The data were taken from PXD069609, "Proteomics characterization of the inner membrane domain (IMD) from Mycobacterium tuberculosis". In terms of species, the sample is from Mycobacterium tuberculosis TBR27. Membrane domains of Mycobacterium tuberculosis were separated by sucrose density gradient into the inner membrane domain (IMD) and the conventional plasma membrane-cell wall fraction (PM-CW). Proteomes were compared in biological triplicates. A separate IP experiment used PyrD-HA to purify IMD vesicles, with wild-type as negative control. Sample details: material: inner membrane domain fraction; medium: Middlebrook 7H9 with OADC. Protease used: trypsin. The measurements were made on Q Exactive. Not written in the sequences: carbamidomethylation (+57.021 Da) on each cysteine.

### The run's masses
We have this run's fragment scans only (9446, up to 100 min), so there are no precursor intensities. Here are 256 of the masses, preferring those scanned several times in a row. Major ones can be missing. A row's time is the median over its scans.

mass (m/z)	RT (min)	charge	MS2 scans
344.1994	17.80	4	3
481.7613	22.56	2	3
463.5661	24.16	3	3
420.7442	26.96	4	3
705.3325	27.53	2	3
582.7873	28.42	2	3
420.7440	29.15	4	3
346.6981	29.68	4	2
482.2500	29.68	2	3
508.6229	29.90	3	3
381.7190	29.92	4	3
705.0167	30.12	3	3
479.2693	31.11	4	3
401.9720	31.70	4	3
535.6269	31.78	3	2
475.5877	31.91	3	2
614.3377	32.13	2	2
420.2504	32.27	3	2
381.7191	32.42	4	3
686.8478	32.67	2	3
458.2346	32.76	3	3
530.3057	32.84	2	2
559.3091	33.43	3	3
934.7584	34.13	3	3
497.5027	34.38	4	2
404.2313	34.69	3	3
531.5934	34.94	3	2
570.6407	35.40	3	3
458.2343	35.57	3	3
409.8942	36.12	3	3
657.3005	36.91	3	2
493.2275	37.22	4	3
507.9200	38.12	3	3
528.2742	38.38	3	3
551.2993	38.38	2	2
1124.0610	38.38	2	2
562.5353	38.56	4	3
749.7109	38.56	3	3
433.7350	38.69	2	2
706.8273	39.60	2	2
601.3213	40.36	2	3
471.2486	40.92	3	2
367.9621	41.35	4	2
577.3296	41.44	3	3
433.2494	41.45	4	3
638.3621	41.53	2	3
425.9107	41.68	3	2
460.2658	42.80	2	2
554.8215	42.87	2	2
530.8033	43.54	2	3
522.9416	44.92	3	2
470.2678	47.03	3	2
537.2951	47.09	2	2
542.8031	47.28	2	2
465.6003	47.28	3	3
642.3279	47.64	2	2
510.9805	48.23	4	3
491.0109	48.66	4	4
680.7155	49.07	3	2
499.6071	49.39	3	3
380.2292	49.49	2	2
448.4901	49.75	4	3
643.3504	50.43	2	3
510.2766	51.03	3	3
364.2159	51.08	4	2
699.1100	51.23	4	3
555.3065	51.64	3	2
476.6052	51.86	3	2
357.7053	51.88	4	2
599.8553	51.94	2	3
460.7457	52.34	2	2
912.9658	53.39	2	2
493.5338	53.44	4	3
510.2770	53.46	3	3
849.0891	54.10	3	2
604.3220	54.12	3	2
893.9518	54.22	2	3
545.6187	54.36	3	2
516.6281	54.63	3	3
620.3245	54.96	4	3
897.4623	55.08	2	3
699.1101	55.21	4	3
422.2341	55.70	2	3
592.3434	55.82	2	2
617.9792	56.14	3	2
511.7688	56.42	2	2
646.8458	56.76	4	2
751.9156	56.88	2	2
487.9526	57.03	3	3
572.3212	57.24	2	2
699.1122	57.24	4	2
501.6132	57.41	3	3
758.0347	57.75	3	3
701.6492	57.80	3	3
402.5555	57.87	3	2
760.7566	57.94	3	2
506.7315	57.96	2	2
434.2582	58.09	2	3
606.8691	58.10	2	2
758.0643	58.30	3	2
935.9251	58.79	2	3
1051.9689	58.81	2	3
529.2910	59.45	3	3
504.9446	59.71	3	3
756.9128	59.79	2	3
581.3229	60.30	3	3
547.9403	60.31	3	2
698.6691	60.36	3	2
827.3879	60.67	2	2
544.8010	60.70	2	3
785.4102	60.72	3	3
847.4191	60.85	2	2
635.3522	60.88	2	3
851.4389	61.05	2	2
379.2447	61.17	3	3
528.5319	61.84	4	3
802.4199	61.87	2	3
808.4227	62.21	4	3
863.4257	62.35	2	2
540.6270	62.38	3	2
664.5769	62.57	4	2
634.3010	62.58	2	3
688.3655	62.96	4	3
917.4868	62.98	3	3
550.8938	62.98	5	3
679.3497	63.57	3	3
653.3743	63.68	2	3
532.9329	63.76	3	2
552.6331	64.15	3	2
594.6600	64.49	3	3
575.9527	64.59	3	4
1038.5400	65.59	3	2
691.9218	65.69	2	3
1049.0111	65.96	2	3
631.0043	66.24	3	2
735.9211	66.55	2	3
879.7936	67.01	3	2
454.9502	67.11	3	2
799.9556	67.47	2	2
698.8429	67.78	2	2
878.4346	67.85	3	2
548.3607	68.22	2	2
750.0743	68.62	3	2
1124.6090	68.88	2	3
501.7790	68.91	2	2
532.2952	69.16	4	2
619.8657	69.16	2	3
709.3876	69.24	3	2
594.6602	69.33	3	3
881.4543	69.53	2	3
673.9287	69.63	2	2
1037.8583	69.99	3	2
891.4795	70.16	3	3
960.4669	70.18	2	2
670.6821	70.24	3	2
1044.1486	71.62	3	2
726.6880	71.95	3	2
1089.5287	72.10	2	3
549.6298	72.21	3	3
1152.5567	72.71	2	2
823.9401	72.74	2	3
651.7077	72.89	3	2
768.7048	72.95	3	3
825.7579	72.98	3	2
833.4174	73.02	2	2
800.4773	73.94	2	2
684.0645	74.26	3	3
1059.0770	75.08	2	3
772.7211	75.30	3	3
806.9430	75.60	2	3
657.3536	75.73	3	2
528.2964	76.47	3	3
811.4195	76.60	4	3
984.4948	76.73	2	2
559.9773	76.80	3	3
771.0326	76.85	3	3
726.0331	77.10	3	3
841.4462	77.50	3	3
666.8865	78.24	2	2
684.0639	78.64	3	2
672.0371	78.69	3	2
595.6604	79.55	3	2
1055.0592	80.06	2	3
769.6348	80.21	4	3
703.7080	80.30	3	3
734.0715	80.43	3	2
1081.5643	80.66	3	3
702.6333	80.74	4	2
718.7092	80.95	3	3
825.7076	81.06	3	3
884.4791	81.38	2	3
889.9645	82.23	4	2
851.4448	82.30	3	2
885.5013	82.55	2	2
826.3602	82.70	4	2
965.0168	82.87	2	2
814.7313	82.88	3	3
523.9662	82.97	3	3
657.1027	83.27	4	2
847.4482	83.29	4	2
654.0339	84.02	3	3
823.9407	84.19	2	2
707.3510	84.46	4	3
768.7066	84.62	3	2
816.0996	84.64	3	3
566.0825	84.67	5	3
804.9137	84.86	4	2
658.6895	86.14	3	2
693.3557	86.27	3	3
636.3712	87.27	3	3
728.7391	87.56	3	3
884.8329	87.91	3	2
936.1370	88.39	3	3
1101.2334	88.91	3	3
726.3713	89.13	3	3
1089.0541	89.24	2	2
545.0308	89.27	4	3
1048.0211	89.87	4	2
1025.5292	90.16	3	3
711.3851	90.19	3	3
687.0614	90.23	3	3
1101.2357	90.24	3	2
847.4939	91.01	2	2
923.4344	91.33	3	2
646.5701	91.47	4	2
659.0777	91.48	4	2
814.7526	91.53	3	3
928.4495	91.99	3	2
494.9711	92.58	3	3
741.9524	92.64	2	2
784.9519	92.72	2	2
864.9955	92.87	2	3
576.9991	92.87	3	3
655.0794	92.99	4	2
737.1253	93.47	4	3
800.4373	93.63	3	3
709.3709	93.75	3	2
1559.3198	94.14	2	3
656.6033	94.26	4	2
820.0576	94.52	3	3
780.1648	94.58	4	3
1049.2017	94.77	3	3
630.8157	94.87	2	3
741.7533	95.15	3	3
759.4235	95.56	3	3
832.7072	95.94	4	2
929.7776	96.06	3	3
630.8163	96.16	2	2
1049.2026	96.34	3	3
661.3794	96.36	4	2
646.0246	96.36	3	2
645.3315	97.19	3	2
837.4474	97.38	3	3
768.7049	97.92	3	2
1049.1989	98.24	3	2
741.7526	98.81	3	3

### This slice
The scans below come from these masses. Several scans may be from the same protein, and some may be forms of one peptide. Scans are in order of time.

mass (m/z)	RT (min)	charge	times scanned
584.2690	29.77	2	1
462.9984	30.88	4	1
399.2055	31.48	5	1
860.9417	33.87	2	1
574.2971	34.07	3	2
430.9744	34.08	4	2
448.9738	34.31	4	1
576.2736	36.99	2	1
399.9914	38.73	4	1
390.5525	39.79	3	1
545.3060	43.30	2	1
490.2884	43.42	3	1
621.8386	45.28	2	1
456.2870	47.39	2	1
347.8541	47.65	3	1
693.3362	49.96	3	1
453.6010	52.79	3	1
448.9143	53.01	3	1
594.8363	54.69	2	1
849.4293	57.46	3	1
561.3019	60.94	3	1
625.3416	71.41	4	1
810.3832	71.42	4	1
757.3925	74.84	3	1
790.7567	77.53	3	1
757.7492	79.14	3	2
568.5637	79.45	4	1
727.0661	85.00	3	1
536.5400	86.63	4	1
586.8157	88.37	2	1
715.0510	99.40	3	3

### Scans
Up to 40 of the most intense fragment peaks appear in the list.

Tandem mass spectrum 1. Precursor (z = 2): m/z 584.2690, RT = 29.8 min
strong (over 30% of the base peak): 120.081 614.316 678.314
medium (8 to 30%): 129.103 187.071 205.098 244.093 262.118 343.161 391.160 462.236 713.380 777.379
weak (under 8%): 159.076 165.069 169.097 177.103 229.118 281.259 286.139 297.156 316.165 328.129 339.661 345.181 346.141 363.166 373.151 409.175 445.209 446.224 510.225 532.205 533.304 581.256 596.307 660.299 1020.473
Ranking: {"FGGEVPATM[Oxidation]DK": 0.99}
Assigned peaks: imm(F) at 120.08; y1-H2O at 129.10; int. GE-CO at 159.08; int. PA at 169.10; a2 at 177.10; int. GE at 187.07; b2 at 205.10; int. EV at 229.12; int. GGE at 244.09; b3 at 262.12; int. GEV at 286.14; y6 2+ at 339.66; int. GGEV at 343.16; y3-CH4SO at 345.18; a4 at 363.17; b4-H2O at 373.15; b4 at 391.16; y3 at 409.18; y8-NH3 2+ at 445.21; y4-CH4SO at 446.22; y4 at 510.23; int. PATM[Oxidation]D at 532.21; y5 at 581.26; y6-CH4SO at 614.32; y6-H2O at 660.30; y6 at 678.31; y7-CH4SO at 713.38; y7 at 777.38; y10 at 1020.47

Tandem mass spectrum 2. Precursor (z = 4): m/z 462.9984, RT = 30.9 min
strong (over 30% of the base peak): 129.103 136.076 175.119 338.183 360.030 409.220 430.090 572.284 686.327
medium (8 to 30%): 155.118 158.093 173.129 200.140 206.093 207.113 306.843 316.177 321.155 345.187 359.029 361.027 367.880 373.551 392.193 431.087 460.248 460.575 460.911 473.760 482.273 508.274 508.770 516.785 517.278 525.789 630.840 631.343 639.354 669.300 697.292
Ranking: {"KAKEQQLHSLNYAYR": 0.99}
Assigned peaks: imm(Y) at 136.08; y1-NH3 at 158.09; y1 at 175.12; b2 at 200.14; y2-NH3 at 321.16; y2 at 338.18; y3-NH3 at 392.19; y3 at 409.22; b8-NH3 2+ at 473.76; b8 2+ at 482.27; b9-H2O 2+ at 516.79; b9-NH3 2+ at 517.28; b9 2+ at 525.79; y4 at 572.28; b11-NH3 2+ at 630.84; b11-NH3 2+ isotope at 631.34; b11 2+ at 639.35; y5-NH3 at 669.30; y5 at 686.33

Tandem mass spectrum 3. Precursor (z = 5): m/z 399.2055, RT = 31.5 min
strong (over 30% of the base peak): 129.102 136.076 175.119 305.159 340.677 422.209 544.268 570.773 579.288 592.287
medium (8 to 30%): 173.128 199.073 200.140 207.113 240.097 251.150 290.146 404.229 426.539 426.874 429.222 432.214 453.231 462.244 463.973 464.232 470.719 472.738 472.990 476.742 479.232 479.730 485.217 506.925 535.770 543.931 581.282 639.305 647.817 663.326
Ranking: {"AKEQQLHSLNYAYRDR": 0.99}
Assigned peaks: imm(Y) at 136.08; y1 at 175.12; b2 at 200.14; int. LH at 251.15; y2 at 290.15; y4 2+ at 305.16; y5 2+ at 340.68; y6 2+ at 422.21; y3-NH3 at 429.22; y10 3+ at 432.21; b8-NH3 2+ at 453.23; y7-NH3 2+ at 470.72; y7 2+ at 479.23; y7 2+ isotope at 479.73; y8 2+ at 535.77; y9-NH3 2+ at 570.77; y9 2+ at 579.29; y4-NH3 at 592.29; y10-NH3 2+ at 639.31; y10 2+ at 647.82; y5-NH3 at 663.33

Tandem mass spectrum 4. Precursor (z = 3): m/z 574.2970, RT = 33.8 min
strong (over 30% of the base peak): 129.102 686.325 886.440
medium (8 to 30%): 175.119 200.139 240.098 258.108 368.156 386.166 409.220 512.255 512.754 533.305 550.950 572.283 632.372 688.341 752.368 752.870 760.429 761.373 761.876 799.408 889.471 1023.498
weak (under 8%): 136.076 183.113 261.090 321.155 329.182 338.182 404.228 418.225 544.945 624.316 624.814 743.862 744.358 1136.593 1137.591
Against scan 2, this peptide measures about 128.10 Da lighter. Recurring here: scan 2's y1, y2, y3, y4 and y5. Moved by the same mass, divided by the ion's charge: scan 2's b8 2+ to 418.23 (b7 2+ here).
Ranking: {"AKEQQLHSLNYAYR": 0.99}
Assigned peaks: imm(Y) at 136.08; y1 at 175.12; b2-NH3 at 183.11; b2 at 200.14; int. EQ-H2O at 240.10; int. EQ at 258.11; y2-NH3 at 321.16; b3 at 329.18; y2 at 338.18; int. EQQ-H2O at 368.16; int. EQQ at 386.17; y3 at 409.22; b7 2+ at 418.23; y8 2+ at 512.26; y8 2+ isotope at 512.75; y4 at 572.28; y10-NH3 2+ at 624.32; y10-NH3 2+ isotope at 624.81; y5 at 686.33; y11-NH3 2+ at 688.34; y12-H2O 2+ at 752.37; y12-NH3 2+ at 752.87; y12 2+ at 761.37; y12 2+ isotope at 761.88; y6 at 799.41; y7 at 886.44; y8 at 1023.50; y9 at 1136.59; y9 isotope at 1137.59

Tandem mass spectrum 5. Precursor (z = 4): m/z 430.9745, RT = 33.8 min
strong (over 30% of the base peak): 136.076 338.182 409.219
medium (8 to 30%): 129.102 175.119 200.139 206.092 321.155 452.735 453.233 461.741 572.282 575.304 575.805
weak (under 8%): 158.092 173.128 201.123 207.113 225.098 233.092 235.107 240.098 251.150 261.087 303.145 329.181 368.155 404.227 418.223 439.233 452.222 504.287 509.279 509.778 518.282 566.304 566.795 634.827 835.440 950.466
Same neutral mass as scan 4, in a different charge state and at about the same time. The peaks in common include scan 4's b2, b3, b7 2+, y1, y2, y3 and y4.
Ranking: {"AKEQQLHSLNYAYR": 0.99}
Assigned peaks: imm(Y) at 136.08; y1-NH3 at 158.09; int. SL-CO at 173.13; y1 at 175.12; b2 at 200.14; int. SL at 201.12; int. YA-CO at 207.11; int. HS at 225.10; int. YA at 235.11; int. LH at 251.15; y2-NH3 at 321.16; b3 at 329.18; y2 at 338.18; y3 at 409.22; b7 2+ at 418.22; b4-H2O at 439.23; int. HSLN at 452.22; b8-H2O 2+ at 452.74; b8-H2O 2+ isotope at 453.23; b8 2+ at 461.74; b9-H2O 2+ at 509.28; b9 2+ at 518.28; b10-H2O 2+ at 566.30; b10-NH3 2+ at 566.80; y4 at 572.28; b10 2+ at 575.30; b10 2+ isotope at 575.81; b7 at 835.44

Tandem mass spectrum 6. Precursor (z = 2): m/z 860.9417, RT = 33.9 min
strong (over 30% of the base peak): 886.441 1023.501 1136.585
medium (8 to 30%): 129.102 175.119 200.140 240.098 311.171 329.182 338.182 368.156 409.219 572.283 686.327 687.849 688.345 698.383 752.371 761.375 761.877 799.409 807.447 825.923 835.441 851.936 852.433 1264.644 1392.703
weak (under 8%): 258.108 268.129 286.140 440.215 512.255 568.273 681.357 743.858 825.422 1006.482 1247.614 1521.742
Same neutral mass as scan 5, in a different charge state and at about the same time. Shared peaks include scan 5's b2, b3, b7, y1, y2, y3 and y4.
Ranking: {"AKEQQLHSLNYAYR": 0.99}
Assigned peaks: y1 at 175.12; b2 at 200.14; int. EQ-H2O at 240.10; int. EQ at 258.11; b3-H2O at 311.17; b3 at 329.18; y2 at 338.18; y3 at 409.22; b4-NH3 at 440.22; y8 2+ at 512.26; b5-NH3 at 568.27; y4 at 572.28; b6-NH3 at 681.36; y5 at 686.33; y11-H2O 2+ at 687.85; y11-NH3 2+ at 688.35; b6 at 698.38; y12-H2O 2+ at 752.37; y12 2+ at 761.38; y12 2+ isotope at 761.88; y6 at 799.41; a7 at 807.45; y13 2+ at 825.42; y13 2+ isotope at 825.92; b7 at 835.44; precursor-H2O 2+ at 851.94; precursor-NH3 2+ at 852.43; y7 at 886.44; y8-NH3 at 1006.48; y8 at 1023.50; y9 at 1136.59; y10-NH3 at 1247.61; y10 at 1264.64; y11 at 1392.70; y12 at 1521.74

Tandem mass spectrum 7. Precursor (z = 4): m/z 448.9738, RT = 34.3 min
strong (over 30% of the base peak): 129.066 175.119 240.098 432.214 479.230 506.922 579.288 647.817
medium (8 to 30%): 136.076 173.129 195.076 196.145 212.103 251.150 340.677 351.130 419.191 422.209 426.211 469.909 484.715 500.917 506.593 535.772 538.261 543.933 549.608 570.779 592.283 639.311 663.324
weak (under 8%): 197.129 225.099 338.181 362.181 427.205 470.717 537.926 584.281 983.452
Compared with scan 3, this peptide measures about 199.13 Da lighter. Recurring here: that scan's y1, y5 2+, y6 2+, y7 2+, y8 2+, y9 2+, y10 2+ and y10 3+.
Ranking: {"EQQLHSLNYAYRDR": 0.99}
Assigned peaks: imm(Y) at 136.08; y1 at 175.12; int. HS at 225.10; b2-H2O at 240.10; int. LH at 251.15; int. LHS at 338.18; y5 2+ at 340.68; y6 2+ at 422.21; y10 3+ at 432.21; y11 3+ at 469.91; y7-NH3 2+ at 470.72; y7 2+ at 479.23; y8 2+ at 535.77; y9-NH3 2+ at 570.78; y9 2+ at 579.29; b10-NH3 2+ at 584.28; y4-NH3 at 592.28; y10 2+ at 647.82; y5-NH3 at 663.32

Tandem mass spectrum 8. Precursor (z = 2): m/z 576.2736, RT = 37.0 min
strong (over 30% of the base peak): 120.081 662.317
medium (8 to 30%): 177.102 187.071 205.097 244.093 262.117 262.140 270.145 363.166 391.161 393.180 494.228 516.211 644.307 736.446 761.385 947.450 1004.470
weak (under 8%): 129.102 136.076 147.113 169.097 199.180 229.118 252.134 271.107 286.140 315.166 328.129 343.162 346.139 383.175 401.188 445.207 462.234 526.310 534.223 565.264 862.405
Relative to scan 1, the neutral mass is about 15.99 Da lighter. Recurring here: that scan's b2, b3 and b4. Moved by the same mass: that scan's y3 to 393.18, y4 to 494.23, y5 to 565.26, y6 to 662.32, y7 to 761.39.
Ranking: {"FGGEVPATMDK": 0.99}
Assigned peaks: imm(F) at 120.08; y1-H2O at 129.10; y1 at 147.11; int. PA at 169.10; a2 at 177.10; int. GE at 187.07; b2 at 205.10; int. EV at 229.12; int. GGE at 244.09; int. PAT-H2O at 252.13; b3 at 262.12; y2 at 262.14; int. PAT at 270.15; int. GEV at 286.14; int. GGEV at 343.16; a4 at 363.17; b4 at 391.16; y3 at 393.18; int. PATM at 401.19; y4 at 494.23; int. PATMD at 516.21; y5 at 565.26; y6-H2O at 644.31; y6 at 662.32; y7 at 761.39; y9 at 947.45; y10 at 1004.47

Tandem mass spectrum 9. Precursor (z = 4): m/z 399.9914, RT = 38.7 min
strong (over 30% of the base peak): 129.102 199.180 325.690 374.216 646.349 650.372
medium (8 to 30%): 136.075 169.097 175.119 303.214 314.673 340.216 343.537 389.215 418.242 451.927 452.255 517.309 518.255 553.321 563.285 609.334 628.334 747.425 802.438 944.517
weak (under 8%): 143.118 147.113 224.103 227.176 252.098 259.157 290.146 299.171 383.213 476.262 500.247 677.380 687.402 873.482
Ranking: {"LIQGLKAAGVEVDRK": 0.99}
Assigned peaks: y1-H2O at 129.10; y1 at 147.11; a2 at 199.18; b2 at 227.18; y4 2+ at 259.16; int. IQG at 299.17; y2 at 303.21; y5-H2O 2+ at 314.67; y3 at 418.24; int. EVDR at 500.25; y4 at 517.31; y5-H2O at 628.33; y5 at 646.35; y13-NH3 2+ at 677.38; y7 at 802.44; y8 at 873.48; y9 at 944.52
Further peaks fit a co-eluting peptide: DGPAIPPGIHAR, charge 3, m/z 400.89; its peaks: y1 at 175.12; y3 at 383.21; y5 at 553.32; y6 at 650.37; y7 at 747.43

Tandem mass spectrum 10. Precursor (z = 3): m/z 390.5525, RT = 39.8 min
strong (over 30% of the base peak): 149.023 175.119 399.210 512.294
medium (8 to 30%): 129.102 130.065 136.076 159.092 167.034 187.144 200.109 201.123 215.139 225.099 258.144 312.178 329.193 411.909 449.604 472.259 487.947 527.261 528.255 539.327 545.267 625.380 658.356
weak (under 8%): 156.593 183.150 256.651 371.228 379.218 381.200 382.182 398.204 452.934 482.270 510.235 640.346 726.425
Ranking: {"KEWTLLSHR": 0.99}
Assigned peaks: y2 2+ at 156.59; imm(W) at 159.09; y1 at 175.12; int. TL-CO at 187.14; y3 2+ at 200.11; int. LS at 201.12; int. TL at 215.14; int. SH at 225.10; y4 2+ at 256.65; b2 at 258.14; y2 at 312.18; y3-H2O at 381.20; y3-NH3 at 382.18; y3 at 399.21; y4 at 512.29; b4-H2O at 527.26; b4 at 545.27; y5 at 625.38; b5-H2O at 640.35; b5 at 658.36; y6 at 726.43

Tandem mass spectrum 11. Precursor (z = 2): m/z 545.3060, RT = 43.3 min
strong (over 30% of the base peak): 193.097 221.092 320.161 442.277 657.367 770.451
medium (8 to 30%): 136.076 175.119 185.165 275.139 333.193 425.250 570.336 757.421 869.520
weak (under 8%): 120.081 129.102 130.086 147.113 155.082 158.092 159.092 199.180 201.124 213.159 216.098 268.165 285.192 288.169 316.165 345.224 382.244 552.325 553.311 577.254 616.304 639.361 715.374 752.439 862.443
Ranking: {"GYVLSQPGLR": 0.99}
Assigned peaks: imm(Y) at 136.08; int. PG at 155.08; y1-NH3 at 158.09; y1 at 175.12; int. VL-CO at 185.17; a2 at 193.10; int. LS at 201.12; int. VL at 213.16; int. SQ at 216.10; b2 at 221.09; int. PGL at 268.17; b3 at 320.16; y3 at 345.22; y4-NH3 at 425.25; y4 at 442.28; y5-NH3 at 553.31; y5 at 570.34; y6-H2O at 639.36; y6 at 657.37; y7-H2O at 752.44; y7 at 770.45; y8 at 869.52

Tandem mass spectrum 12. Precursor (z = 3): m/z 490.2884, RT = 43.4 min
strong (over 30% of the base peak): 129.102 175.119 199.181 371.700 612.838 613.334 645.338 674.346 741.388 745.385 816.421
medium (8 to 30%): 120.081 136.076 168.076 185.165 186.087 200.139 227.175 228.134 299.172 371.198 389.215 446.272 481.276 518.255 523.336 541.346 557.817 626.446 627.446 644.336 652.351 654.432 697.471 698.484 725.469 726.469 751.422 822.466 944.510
Compared with scan 9, this peptide measures about 128.09 Da lighter. The peaks in common include that scan's b2. Shifted by that mass: scan 9's y2 to 175.12 (y1 here), y4 to 389.22 (y3 here), y5 to 518.26 (y4 here), y7 to 674.35 (y6 here), y8 to 745.39 (y7 here).
Ranking: {"LIQGLKAAGVEVDR": 0.99}
Assigned peaks: y1 at 175.12; int. QG at 186.09; a2 at 199.18; int. KA at 200.14; b2 at 227.18; int. AGV at 228.13; int. IQG at 299.17; y3-H2O at 371.20; y3 at 389.22; y4 at 518.26; y11 2+ at 557.82; y12-H2O 2+ at 612.84; y12-NH3 2+ at 613.33; y6 at 674.35; y7 at 745.39; y8 at 816.42; y9 at 944.51

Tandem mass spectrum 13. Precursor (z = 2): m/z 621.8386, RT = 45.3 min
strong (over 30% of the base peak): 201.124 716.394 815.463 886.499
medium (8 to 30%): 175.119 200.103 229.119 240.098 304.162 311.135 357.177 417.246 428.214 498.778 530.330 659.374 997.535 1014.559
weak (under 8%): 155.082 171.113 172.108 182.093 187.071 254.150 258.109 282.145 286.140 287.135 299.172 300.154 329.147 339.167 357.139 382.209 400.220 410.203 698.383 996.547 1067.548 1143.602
Ranking: {"VEQAVGELIER": 0.99}
Assigned peaks: int. AV at 171.11; int. QA-CO at 172.11; y1 at 175.12; int. GE at 187.07; int. QA at 200.10; a2 at 201.12; b2 at 229.12; int. EQ-H2O at 240.10; int. EQ at 258.11; int. GEL-H2O at 282.15; int. VGE at 286.14; y2-NH3 at 287.14; int. QAV at 299.17; int. GEL at 300.15; y2 at 304.16; int. EQA-H2O at 311.14; int. EQA at 329.15; b3-H2O at 339.17; b3 at 357.18; y3-NH3 at 400.22; b4-H2O at 410.20; y3 at 417.25; b4 at 428.21; y9-H2O 2+ at 498.78; y4 at 530.33; y5 at 659.37; y6-H2O at 698.38; y6 at 716.39; y7 at 815.46; y8 at 886.50; y9-H2O at 996.55; y9-NH3 at 997.54; y9 at 1014.56; y10 at 1143.60

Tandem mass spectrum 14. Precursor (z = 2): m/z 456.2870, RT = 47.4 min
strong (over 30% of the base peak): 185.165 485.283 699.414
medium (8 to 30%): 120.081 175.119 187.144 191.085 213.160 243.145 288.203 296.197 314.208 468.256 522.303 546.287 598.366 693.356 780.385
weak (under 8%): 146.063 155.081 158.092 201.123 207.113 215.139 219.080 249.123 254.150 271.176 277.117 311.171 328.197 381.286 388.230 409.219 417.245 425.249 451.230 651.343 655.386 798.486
Ranking: {"LVTLPGVGR": 0.99}
Assigned peaks: int. PG at 155.08; y1-NH3 at 158.09; y1 at 175.12; a2 at 185.17; int. TL-CO at 187.14; int. VT at 201.12; b2 at 213.16; int. TL at 215.14; y5 2+ at 243.15; int. PGV at 254.15; b3-H2O at 296.20; int. PGVG at 311.17; b3 at 314.21; y4 at 388.23; y5-NH3 at 468.26; y5 at 485.28; y6 at 598.37; y7 at 699.41; y8 at 798.49

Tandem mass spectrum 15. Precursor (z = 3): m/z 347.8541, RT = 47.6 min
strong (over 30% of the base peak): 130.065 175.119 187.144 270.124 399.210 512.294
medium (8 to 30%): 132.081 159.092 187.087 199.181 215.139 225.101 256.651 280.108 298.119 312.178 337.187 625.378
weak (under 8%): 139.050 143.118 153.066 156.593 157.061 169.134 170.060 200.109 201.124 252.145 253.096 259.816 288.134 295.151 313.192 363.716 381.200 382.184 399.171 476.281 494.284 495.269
Compared with scan 10, this peptide measures about 128.10 Da lighter. Shared peaks include scan 10's y1, y2, y2 2+, y3, y3 2+, y4, y4 2+ and y5.
Ranking: {"EWTLLSHR": 0.99}
Assigned peaks: y2 2+ at 156.59; imm(W) at 159.09; y1 at 175.12; int. TL-CO at 187.14; y3 2+ at 200.11; int. LS at 201.12; int. TL at 215.14; int. SH at 225.10; y4 2+ at 256.65; a2 at 288.13; y2-NH3 at 295.15; b2-H2O at 298.12; y2 at 312.18; y5 2+ at 313.19; y6 2+ at 363.72; y3-H2O at 381.20; y3-NH3 at 382.18; y3 at 399.21; y4-H2O at 494.28; y4-NH3 at 495.27; y4 at 512.29; y5 at 625.38

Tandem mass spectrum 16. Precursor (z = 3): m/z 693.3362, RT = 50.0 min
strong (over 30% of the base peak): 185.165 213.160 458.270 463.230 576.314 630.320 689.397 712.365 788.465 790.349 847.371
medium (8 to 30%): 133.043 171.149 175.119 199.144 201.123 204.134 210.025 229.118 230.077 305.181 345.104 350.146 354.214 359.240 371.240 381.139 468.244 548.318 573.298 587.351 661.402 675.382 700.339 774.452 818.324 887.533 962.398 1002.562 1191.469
Ranking: {"LPDHLIVVDNDGCGDSPVR": 0.99}
Assigned peaks: imm(C(cam)) at 133.04; int. VV-CO at 171.15; y1 at 175.12; int. IV-CO at 185.17; int. VV at 199.14; int. IV at 213.16; int. DN at 230.08; int. DND at 345.10; int. PDH at 350.15; y3-NH3 at 354.21; y3 at 371.24; y4 at 458.27; b4 at 463.23; a5 at 548.32; y5 at 573.30; b5 at 576.31; y6 at 630.32; a6 at 661.40; int. PDHLIV at 675.38; b6 at 689.40; b7 at 788.47; y7 at 790.35; y8 at 847.37; b8 at 887.53; y9 at 962.40; b9 at 1002.56; y11 at 1191.47

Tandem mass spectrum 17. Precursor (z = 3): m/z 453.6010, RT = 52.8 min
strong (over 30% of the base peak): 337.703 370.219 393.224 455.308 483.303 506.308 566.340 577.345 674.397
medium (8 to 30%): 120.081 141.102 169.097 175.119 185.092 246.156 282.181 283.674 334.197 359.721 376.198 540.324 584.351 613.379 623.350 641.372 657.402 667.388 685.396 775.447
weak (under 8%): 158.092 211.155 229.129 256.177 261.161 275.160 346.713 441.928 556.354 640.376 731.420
Ranking: {"RVNLTTPALFAR": 0.99}
Assigned peaks: b2-NH3 2+ at 120.08; int. PA-CO at 141.10; y1-NH3 at 158.09; int. PA at 169.10; y1 at 175.12; y2-NH3 at 229.13; y2 at 246.16; b2 at 256.18; int. LF at 261.16; int. PAL at 282.18; b5-H2O 2+ at 283.67; b6-H2O 2+ at 334.20; y6 2+ at 337.70; b3 at 370.22; y3-NH3 at 376.20; y3 at 393.22; a4 at 455.31; b4 at 483.30; y4 at 506.31; a5 at 556.35; b5-H2O at 566.34; y5 at 577.35; b5 at 584.35; a6 at 657.40; b6-H2O at 667.39; y6 at 674.40; b6 at 685.40; y7 at 775.45

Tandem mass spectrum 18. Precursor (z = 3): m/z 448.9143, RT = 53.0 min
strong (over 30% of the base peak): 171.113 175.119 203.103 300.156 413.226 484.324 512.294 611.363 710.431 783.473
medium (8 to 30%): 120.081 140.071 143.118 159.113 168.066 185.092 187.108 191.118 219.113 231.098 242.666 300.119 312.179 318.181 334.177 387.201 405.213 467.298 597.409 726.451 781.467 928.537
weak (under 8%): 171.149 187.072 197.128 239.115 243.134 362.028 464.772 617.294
Ranking: {"TESVFAVVVTHR": 0.99}
Assigned peaks: imm(F) at 120.08; int. AV-CO at 143.12; int. SV-CO at 159.11; int. AV at 171.11; y1 at 175.12; int. SV at 187.11; int. FA-CO at 191.12; a2 at 203.10; int. FA at 219.11; b2 at 231.10; int. TH at 239.12; b3-H2O at 300.12; y2 at 312.18; int. VFA at 318.18; int. SVF at 334.18; int. SVFA at 405.21; y3 at 413.23; y8 2+ at 464.77; y4 at 512.29; y5 at 611.36; b6-H2O at 617.29; y6 at 710.43; y7 at 781.47; y8 at 928.54

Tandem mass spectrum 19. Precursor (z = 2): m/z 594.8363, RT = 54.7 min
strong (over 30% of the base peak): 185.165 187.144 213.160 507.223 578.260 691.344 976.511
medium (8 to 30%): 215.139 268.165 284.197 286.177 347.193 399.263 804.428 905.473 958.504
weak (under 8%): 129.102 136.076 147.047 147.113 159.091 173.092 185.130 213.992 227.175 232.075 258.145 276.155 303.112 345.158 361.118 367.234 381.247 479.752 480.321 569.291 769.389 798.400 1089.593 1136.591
Ranking: {"VLATLLACAEK": 0.99}
Assigned peaks: y1-H2O at 129.10; y1 at 147.11; int. AT at 173.09; int. LA at 185.13; a2 at 185.17; int. TL-CO at 187.14; b2 at 213.16; int. TL at 215.14; int. LL at 227.18; int. AC at 232.08; y2-H2O at 258.15; int. LAT-H2O at 268.17; y2 at 276.16; b3 at 284.20; int. LAT at 286.18; int. ACA at 303.11; int. LAC at 345.16; y3 at 347.19; int. CAE at 361.12; b4-H2O at 367.23; int. LATL at 399.26; y9-H2O 2+ at 479.75; b5-H2O at 480.32; y4 at 507.22; y5 at 578.26; y6 at 691.34; y7 at 804.43; y8 at 905.47; y9-H2O at 958.50; y9 at 976.51; y10 at 1089.59

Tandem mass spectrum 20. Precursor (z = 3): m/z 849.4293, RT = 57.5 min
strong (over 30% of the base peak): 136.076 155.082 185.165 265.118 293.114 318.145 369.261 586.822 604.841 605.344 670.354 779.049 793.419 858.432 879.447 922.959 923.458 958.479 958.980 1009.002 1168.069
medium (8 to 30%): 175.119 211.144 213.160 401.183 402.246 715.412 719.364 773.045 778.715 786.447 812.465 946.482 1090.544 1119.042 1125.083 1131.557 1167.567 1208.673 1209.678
Ranking: {"LVPGYTASGDAQVDETAAEIGLGRR": 0.90}
Assigned peaks: imm(Y) at 136.08; y1 at 175.12; a2 at 185.17; b2 at 213.16; int. PGY at 318.15; y11 2+ at 586.82; y23 3+ at 778.72; y23 3+ isotope at 779.05; y15 2+ at 793.42; y17 2+ at 879.45; y18 2+ at 922.96; y18 2+ isotope at 923.46; y19 2+ at 958.48; y19 2+ isotope at 958.98; y20 2+ at 1009.00; y21 2+ at 1090.54; y22 2+ at 1119.04; y23 2+ at 1167.57; y23 2+ isotope at 1168.07

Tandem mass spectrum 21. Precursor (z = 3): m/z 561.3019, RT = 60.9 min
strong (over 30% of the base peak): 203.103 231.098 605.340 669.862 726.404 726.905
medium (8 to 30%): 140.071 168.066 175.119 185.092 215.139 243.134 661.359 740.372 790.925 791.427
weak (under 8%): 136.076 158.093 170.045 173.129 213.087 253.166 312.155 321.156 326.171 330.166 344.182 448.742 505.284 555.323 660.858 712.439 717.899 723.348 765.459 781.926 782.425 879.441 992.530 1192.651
Ranking: {"TELESLIRPTGFYR": 0.99}
Assigned peaks: imm(Y) at 136.08; y1-NH3 at 158.09; y1 at 175.12; a2 at 203.10; b2-H2O at 213.09; int. EL-CO at 215.14; b2 at 231.10; int. EL at 243.13; int. LES-H2O at 312.16; y2-NH3 at 321.16; b3-H2O at 326.17; int. LES at 330.17; b3 at 344.18; y7 2+ at 448.74; y8 2+ at 505.28; y10 2+ at 605.34; y11-H2O 2+ at 660.86; y11-H2O 2+ isotope at 661.36; y11 2+ at 669.86; y6-NH3 at 723.35; y12 2+ at 726.40; y12 2+ isotope at 726.91; y6 at 740.37; y13-H2O 2+ at 781.93; y13-H2O 2+ isotope at 782.43; y13 2+ at 790.93; y13 2+ isotope at 791.43; y7-NH3 at 879.44; y8-NH3 at 992.53; y10-NH3 at 1192.65

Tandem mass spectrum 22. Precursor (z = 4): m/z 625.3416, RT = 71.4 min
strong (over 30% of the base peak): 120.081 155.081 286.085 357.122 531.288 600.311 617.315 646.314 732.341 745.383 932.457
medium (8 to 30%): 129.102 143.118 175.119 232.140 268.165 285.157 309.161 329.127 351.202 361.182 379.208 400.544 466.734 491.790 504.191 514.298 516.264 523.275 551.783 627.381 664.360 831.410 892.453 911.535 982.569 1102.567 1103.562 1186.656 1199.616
Ranking: {"KTANVILGNAFGIPGITVDTHFGR": 0.99}
Assigned peaks: imm(F) at 120.08; int. PG at 155.08; y1 at 175.12; y2 at 232.14; int. GIP at 268.17; int. ANV at 285.16; y5 2+ at 309.16; y3 at 379.21; y11 3+ at 400.54; y8 2+ at 466.73; b10 2+ at 491.79; b5 at 514.30; y4 at 516.26; y9 2+ at 523.28; y10 2+ at 551.78; y11 2+ at 600.31; y5 at 617.32; b6 at 627.38; y6 at 732.34; y7 at 831.41; b9 at 911.54; y8 at 932.46; b10 at 982.57; y10 at 1102.57; y10 isotope at 1103.56; b12 at 1186.66; y11 at 1199.62

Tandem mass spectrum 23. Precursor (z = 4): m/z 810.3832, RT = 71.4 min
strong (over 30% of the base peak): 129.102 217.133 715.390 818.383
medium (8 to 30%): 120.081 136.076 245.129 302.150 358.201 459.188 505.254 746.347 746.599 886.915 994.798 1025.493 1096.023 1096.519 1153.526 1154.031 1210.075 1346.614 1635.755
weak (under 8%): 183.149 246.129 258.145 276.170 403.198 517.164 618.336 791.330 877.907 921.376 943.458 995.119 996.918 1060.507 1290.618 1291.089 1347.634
Ranking: {"SGLPFGTCLDAAYLHPCGSDEFKPILCGR": 0.90}
Assigned peaks: imm(F) at 120.08; imm(Y) at 136.08; int. PF-CO at 217.13; int. PF at 245.13; b3 at 258.15; int. FK at 276.17; int. PFG at 302.15; y6 2+ at 358.20; int. PFGT at 403.20; y4 at 505.25; int. PCGSD at 517.16; y5 at 618.34; y6 at 715.39; y14 2+ at 818.38; y15-H2O 2+ at 877.91; y15 2+ at 886.92; y16 2+ at 943.46; y18 2+ at 1060.51; y19 2+ at 1096.02; y19 2+ isotope at 1096.52; y20 2+ at 1153.53; y20 2+ isotope at 1154.03; y21 2+ at 1210.08; y14 at 1635.76

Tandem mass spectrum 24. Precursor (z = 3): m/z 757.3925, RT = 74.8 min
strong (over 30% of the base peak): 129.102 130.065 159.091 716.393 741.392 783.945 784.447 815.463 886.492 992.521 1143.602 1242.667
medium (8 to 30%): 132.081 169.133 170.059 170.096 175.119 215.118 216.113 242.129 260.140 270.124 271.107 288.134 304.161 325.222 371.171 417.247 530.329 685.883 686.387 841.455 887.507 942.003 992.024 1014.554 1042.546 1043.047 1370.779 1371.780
Compared with scan 13, this peptide measures about 1027.49 Da heavier. Recurring here: that scan's y2, y3, y4, y6, y7, y8, y9 and y10.
Ranking: {"WTTAEDPVKVEQAVGELIER": 0.99}
Assigned peaks: imm(W) at 159.09; y1 at 175.12; a2 at 260.14; b2-H2O at 270.12; b2 at 288.13; y2 at 304.16; int. PVK at 325.22; b3-H2O at 371.17; y3 at 417.25; y4 at 530.33; y12 2+ at 685.88; y12 2+ isotope at 686.39; y6 at 716.39; y14 2+ at 783.95; y14 2+ isotope at 784.45; y7 at 815.46; y15 2+ at 841.46; y8 at 886.49; y8 isotope at 887.51; y18 2+ at 992.02; y18 2+ isotope at 992.52; y9 at 1014.55; y19 2+ at 1042.55; y19 2+ isotope at 1043.05; y10 at 1143.60; y11 at 1242.67

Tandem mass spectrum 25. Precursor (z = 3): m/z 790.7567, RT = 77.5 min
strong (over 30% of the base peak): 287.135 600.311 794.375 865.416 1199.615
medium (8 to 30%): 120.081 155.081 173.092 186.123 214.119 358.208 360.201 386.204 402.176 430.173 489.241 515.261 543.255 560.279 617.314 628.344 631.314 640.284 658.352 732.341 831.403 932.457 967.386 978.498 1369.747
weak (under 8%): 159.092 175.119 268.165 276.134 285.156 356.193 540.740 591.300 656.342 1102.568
Against scan 22, this peptide measures about 128.09 Da lighter. Recurring here: that scan's y1, y5, y6, y7, y8, y10, y11 and y11 2+. Moved by the same mass: that scan's b5 to 386.20 (b4 here).
Ranking: {"TANVILGNAFGIPGITVDTHFGR": 0.99}
Assigned peaks: imm(F) at 120.08; b2-H2O at 155.08; b2 at 173.09; y1 at 175.12; int. NV-CO at 186.12; int. NV at 214.12; int. GIP at 268.17; int. AFG at 276.13; int. ANV at 285.16; b3 at 287.14; int. LGNA at 356.19; a4 at 358.21; b4 at 386.20; y11-H2O 2+ at 591.30; y11 2+ at 600.31; y5 at 617.31; y6 at 732.34; y7 at 831.40; y8 at 932.46; y10 at 1102.57; y11 at 1199.62

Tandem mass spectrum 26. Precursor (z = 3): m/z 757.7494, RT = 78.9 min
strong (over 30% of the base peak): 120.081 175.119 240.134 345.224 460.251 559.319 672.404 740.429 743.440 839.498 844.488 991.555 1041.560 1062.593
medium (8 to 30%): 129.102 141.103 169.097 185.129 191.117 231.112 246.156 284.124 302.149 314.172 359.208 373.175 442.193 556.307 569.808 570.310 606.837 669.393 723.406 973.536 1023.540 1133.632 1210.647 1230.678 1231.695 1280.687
Ranking: {"KNLADIAISDPAAFTALVDVAR": 0.99}
Assigned peaks: imm(F) at 120.08; int. PA-CO at 141.10; int. PA at 169.10; y1 at 175.12; int. LA at 185.13; int. PAA at 240.13; y2 at 246.16; int. DPA at 284.12; int. VDV at 314.17; y3 at 345.22; y4 at 460.25; y5 at 559.32; b11 2+ at 569.81; b11 2+ isotope at 570.31; y12-H2O 2+ at 606.84; y6 at 672.40; y7 at 743.44; b8 at 839.50; y8 at 844.49; y9 at 991.56; b10-H2O at 1023.54; b10 at 1041.56; y10 at 1062.59; y11 at 1133.63; y12 at 1230.68; y12 isotope at 1231.70; b13 at 1280.69

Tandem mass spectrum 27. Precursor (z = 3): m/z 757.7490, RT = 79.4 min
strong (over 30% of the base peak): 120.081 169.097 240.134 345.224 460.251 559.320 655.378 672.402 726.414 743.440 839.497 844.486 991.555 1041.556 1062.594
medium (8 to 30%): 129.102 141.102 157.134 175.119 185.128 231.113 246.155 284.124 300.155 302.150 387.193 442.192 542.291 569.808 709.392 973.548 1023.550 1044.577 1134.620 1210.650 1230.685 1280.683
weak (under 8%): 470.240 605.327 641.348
The same precursor as scan 26. Shared peaks include scan 26's y4, y5, y6, y7, y8, y9, y10 and y12.
Ranking: {"KNLADIAISDPAAFTALVDVAR": 0.99}
Assigned peaks: imm(F) at 120.08; int. PA-CO at 141.10; int. LA-CO at 157.13; int. PA at 169.10; y1 at 175.12; int. LA at 185.13; int. PAA at 240.13; y2 at 246.16; int. DPA at 284.12; int. LAD at 300.16; y3 at 345.22; int. AISD at 387.19; y4 at 460.25; b5 at 542.29; y5 at 559.32; b11 2+ at 569.81; b12 2+ at 605.33; b6 at 655.38; y6 at 672.40; b7-NH3 at 709.39; b7 at 726.41; y7 at 743.44; b8 at 839.50; y8 at 844.49; y9-H2O at 973.55; y9 at 991.56; b10-H2O at 1023.55; b10 at 1041.56; y10-H2O at 1044.58; y10 at 1062.59; y12 at 1230.69; b13 at 1280.68

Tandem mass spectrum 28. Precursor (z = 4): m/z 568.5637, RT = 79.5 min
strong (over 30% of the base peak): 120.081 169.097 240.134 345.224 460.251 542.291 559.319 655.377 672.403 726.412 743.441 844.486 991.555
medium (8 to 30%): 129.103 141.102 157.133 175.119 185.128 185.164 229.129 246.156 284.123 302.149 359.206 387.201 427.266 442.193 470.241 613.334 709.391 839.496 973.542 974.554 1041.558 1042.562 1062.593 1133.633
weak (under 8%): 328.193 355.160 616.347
The same neutral mass as scan 27, at another charge and at about the same time. The peaks in common include scan 27's y3, y4, y5, y6, y7, y8, y9 and y10.
Ranking: {"KNLADIAISDPAAFTALVDVAR": 0.99}
Assigned peaks: imm(F) at 120.08; int. PA-CO at 141.10; int. LA-CO at 157.13; int. PA at 169.10; y1 at 175.12; int. LA at 185.13; y2-NH3 at 229.13; int. PAA at 240.13; y2 at 246.16; int. DPA at 284.12; b6 2+ at 328.19; y3 at 345.22; int. DPAA at 355.16; int. PAAF at 387.20; b4 at 427.27; y4 at 460.25; b5 at 542.29; y5 at 559.32; b6 at 655.38; y6 at 672.40; b7-NH3 at 709.39; b7 at 726.41; y7 at 743.44; b8 at 839.50; y8 at 844.49; y9-H2O at 973.54; y9-H2O isotope at 974.55; y9 at 991.56; b10 at 1041.56; b10 isotope at 1042.56; y10 at 1062.59; y11 at 1133.63

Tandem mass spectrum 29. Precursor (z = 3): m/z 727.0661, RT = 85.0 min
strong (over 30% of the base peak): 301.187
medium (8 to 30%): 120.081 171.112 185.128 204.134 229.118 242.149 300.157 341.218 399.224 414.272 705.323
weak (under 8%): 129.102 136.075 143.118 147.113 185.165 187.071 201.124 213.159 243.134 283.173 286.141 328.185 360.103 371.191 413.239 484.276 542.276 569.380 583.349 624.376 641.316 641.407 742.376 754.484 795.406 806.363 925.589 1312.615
Ranking: {"LGELAVEAGLDEDLLQVLPGK": 0.99}
Assigned peaks: y1-H2O at 129.10; a2 at 143.12; y1 at 147.11; b2 at 171.11; int. LA at 185.13; int. VL-CO at 185.17; int. GE at 187.07; int. VE-CO at 201.12; y2 at 204.13; int. VL at 213.16; int. VE at 229.12; int. LQ at 242.15; int. EL at 243.13; y3-H2O at 283.17; int. GLD at 286.14; b3 at 300.16; y3 at 301.19; int. LQV at 341.22; int. DED at 360.10; int. GELA at 371.19; b4 at 413.24; y4 at 414.27; b5 at 484.28; b6 at 583.35; y6-NH3 at 624.38; y7 at 754.48; b13 at 1312.62

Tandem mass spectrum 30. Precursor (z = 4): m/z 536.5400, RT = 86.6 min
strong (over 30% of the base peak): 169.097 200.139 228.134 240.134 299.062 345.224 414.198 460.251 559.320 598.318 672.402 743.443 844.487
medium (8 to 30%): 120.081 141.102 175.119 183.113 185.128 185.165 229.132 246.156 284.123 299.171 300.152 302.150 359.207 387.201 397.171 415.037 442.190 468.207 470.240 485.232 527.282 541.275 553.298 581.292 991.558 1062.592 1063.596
Compared with scan 27, the neutral mass is about 128.09 Da lighter. Shared peaks include that scan's y3, y4, y5, y6, y7, y8, y9 and y10. Shifted by that mass: that scan's b5 to 414.20 (b4 here), b6 to 527.28 (b5 here), b7 to 598.32 (b6 here).
Ranking: {"NLADIAISDPAAFTALVDVAR": 0.99}
Assigned peaks: imm(F) at 120.08; int. PA-CO at 141.10; int. PA at 169.10; y1 at 175.12; int. LA at 185.13; a2 at 200.14; b2 at 228.13; y2-NH3 at 229.13; int. PAA at 240.13; y2 at 246.16; int. DPA at 284.12; b3 at 299.17; int. LAD at 300.15; y3 at 345.22; int. PAAF at 387.20; b4-NH3 at 397.17; b4 at 414.20; y4 at 460.25; b5 at 527.28; y5 at 559.32; b6-NH3 at 581.29; b6 at 598.32; y6 at 672.40; y7 at 743.44; y8 at 844.49; y9 at 991.56; y10 at 1062.59; y10 isotope at 1063.60

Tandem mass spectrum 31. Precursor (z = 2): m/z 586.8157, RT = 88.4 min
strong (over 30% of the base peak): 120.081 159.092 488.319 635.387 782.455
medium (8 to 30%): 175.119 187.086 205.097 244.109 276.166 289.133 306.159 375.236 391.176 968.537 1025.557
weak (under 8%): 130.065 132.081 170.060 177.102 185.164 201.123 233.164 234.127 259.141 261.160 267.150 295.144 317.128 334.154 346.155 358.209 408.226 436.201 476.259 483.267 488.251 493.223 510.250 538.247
Ranking: {"FGWFFLVTR": 0.99}
Assigned peaks: imm(F) at 120.08; imm(W) at 159.09; y1 at 175.12; a2 at 177.10; b2-H2O at 187.09; int. VT at 201.12; b2 at 205.10; int. FL-CO at 233.16; int. GW at 244.11; y2-NH3 at 259.14; int. FL at 261.16; int. FF-CO at 267.15; y2 at 276.17; int. FF at 295.14; int. WF-CO at 306.16; int. WF at 334.15; y3-NH3 at 358.21; y3 at 375.24; b3 at 391.18; int. FFL at 408.23; y7-NH3 2+ at 476.26; y4 at 488.32; a4 at 510.25; b4 at 538.25; y5 at 635.39; y6 at 782.46; y7 at 968.54; y8 at 1025.56

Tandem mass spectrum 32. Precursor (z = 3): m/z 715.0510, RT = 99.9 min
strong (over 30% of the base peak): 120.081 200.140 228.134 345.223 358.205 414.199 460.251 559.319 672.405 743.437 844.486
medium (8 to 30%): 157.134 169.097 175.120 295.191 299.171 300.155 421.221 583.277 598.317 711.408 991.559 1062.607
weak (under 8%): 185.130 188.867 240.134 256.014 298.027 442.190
Same neutral mass as scan 30, in a different charge state, but 13 min later. Recurring here: scan 30's y3, y4, y5, y6, y7, y8, y9 and y10.
Ranking: {"NLADIAISDPAAFTALVDVAR": 0.99}
Assigned peaks: imm(F) at 120.08; int. LA-CO at 157.13; int. PA at 169.10; y1 at 175.12; int. LA at 185.13; a2 at 200.14; b2 at 228.13; int. PAA at 240.13; b3 at 299.17; int. LAD at 300.16; y3 at 345.22; b4 at 414.20; y4 at 460.25; y5 at 559.32; b6 at 598.32; y6 at 672.41; b7 at 711.41; y7 at 743.44; y8 at 844.49; y9 at 991.56; y10 at 1062.61

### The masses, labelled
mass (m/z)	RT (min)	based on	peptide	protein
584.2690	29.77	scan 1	FGGEVPATM[Oxidation]DK	nth
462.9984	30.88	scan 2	KAKEQQLHSLNYAYR	rplT
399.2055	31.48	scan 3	AKEQQLHSLNYAYRDR	rplT
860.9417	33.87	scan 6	AKEQQLHSLNYAYR	rplT
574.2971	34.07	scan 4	AKEQQLHSLNYAYR	rplT
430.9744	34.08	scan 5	AKEQQLHSLNYAYR	rplT
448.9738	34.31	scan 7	EQQLHSLNYAYRDR	rplT
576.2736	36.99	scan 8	FGGEVPATMDK	nth
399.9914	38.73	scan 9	LIQGLKAAGVEVDRK	rplT
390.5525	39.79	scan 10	KEWTLLSHR	nth
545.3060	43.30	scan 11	GYVLSQPGLR	glfT1
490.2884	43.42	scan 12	LIQGLKAAGVEVDR	rplT
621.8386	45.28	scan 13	VEQAVGELIER	nth
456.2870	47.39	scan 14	LVTLPGVGR	nth
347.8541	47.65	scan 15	EWTLLSHR	nth
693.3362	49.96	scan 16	LPDHLIVVDNDGCGDSPVR	glfT1
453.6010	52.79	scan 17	RVNLTTPALFAR	nth
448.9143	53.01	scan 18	TESVFAVVVTHR	glfT1
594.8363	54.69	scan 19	VLATLLACAEK	glfT1
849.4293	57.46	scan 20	LVPGYTASGDAQVDETAAEIGLGRR	-
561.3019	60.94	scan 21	TELESLIRPTGFYR	nth
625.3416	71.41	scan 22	KTANVILGNAFGIPGITVDTHFGR	nth
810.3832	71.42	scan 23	SGLPFGTCLDAAYLHPCGSDEFKPILCGR	glfT1
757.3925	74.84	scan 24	WTTAEDPVKVEQAVGELIER	nth
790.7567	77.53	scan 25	TANVILGNAFGIPGITVDTHFGR	nth
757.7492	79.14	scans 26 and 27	KNLADIAISDPAAFTALVDVAR	rplT
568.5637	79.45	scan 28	KNLADIAISDPAAFTALVDVAR	rplT
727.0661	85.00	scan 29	LGELAVEAGLDEDLLQVLPGK	aldC
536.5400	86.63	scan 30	NLADIAISDPAAFTALVDVAR	rplT
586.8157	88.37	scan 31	FGWFFLVTR	glfT1
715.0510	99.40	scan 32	NLADIAISDPAAFTALVDVAR	rplT

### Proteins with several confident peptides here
- Scans 1, 8, 10, 13, 14, 15, 17, 21, 22, 24 and 25: 10 peptides of Endonuclease III (nth, P9WQ11). These scans cover residues 57-68, 81-94, 111-154 and 161-189 of its 245 residues.
- Scans 2, 3, 4, 5, 6, 7, 9, 12, 26, 27, 28, 30 and 32: 8 peptides of Large ribosomal subunit protein bL20 (rplT, P9WHC5). These scans cover residues 34-50 and 79-114 of its 129 residues.
- Scans 11, 16, 18, 19, 23 and 31: 6 peptides of Galactofuranosyltransferase GlfT1 (glfT1, P9WMX3). These scans cover residues 2-13, 31-49, 103-113, 201-229, 249-258 and 268-276 of its 304 residues.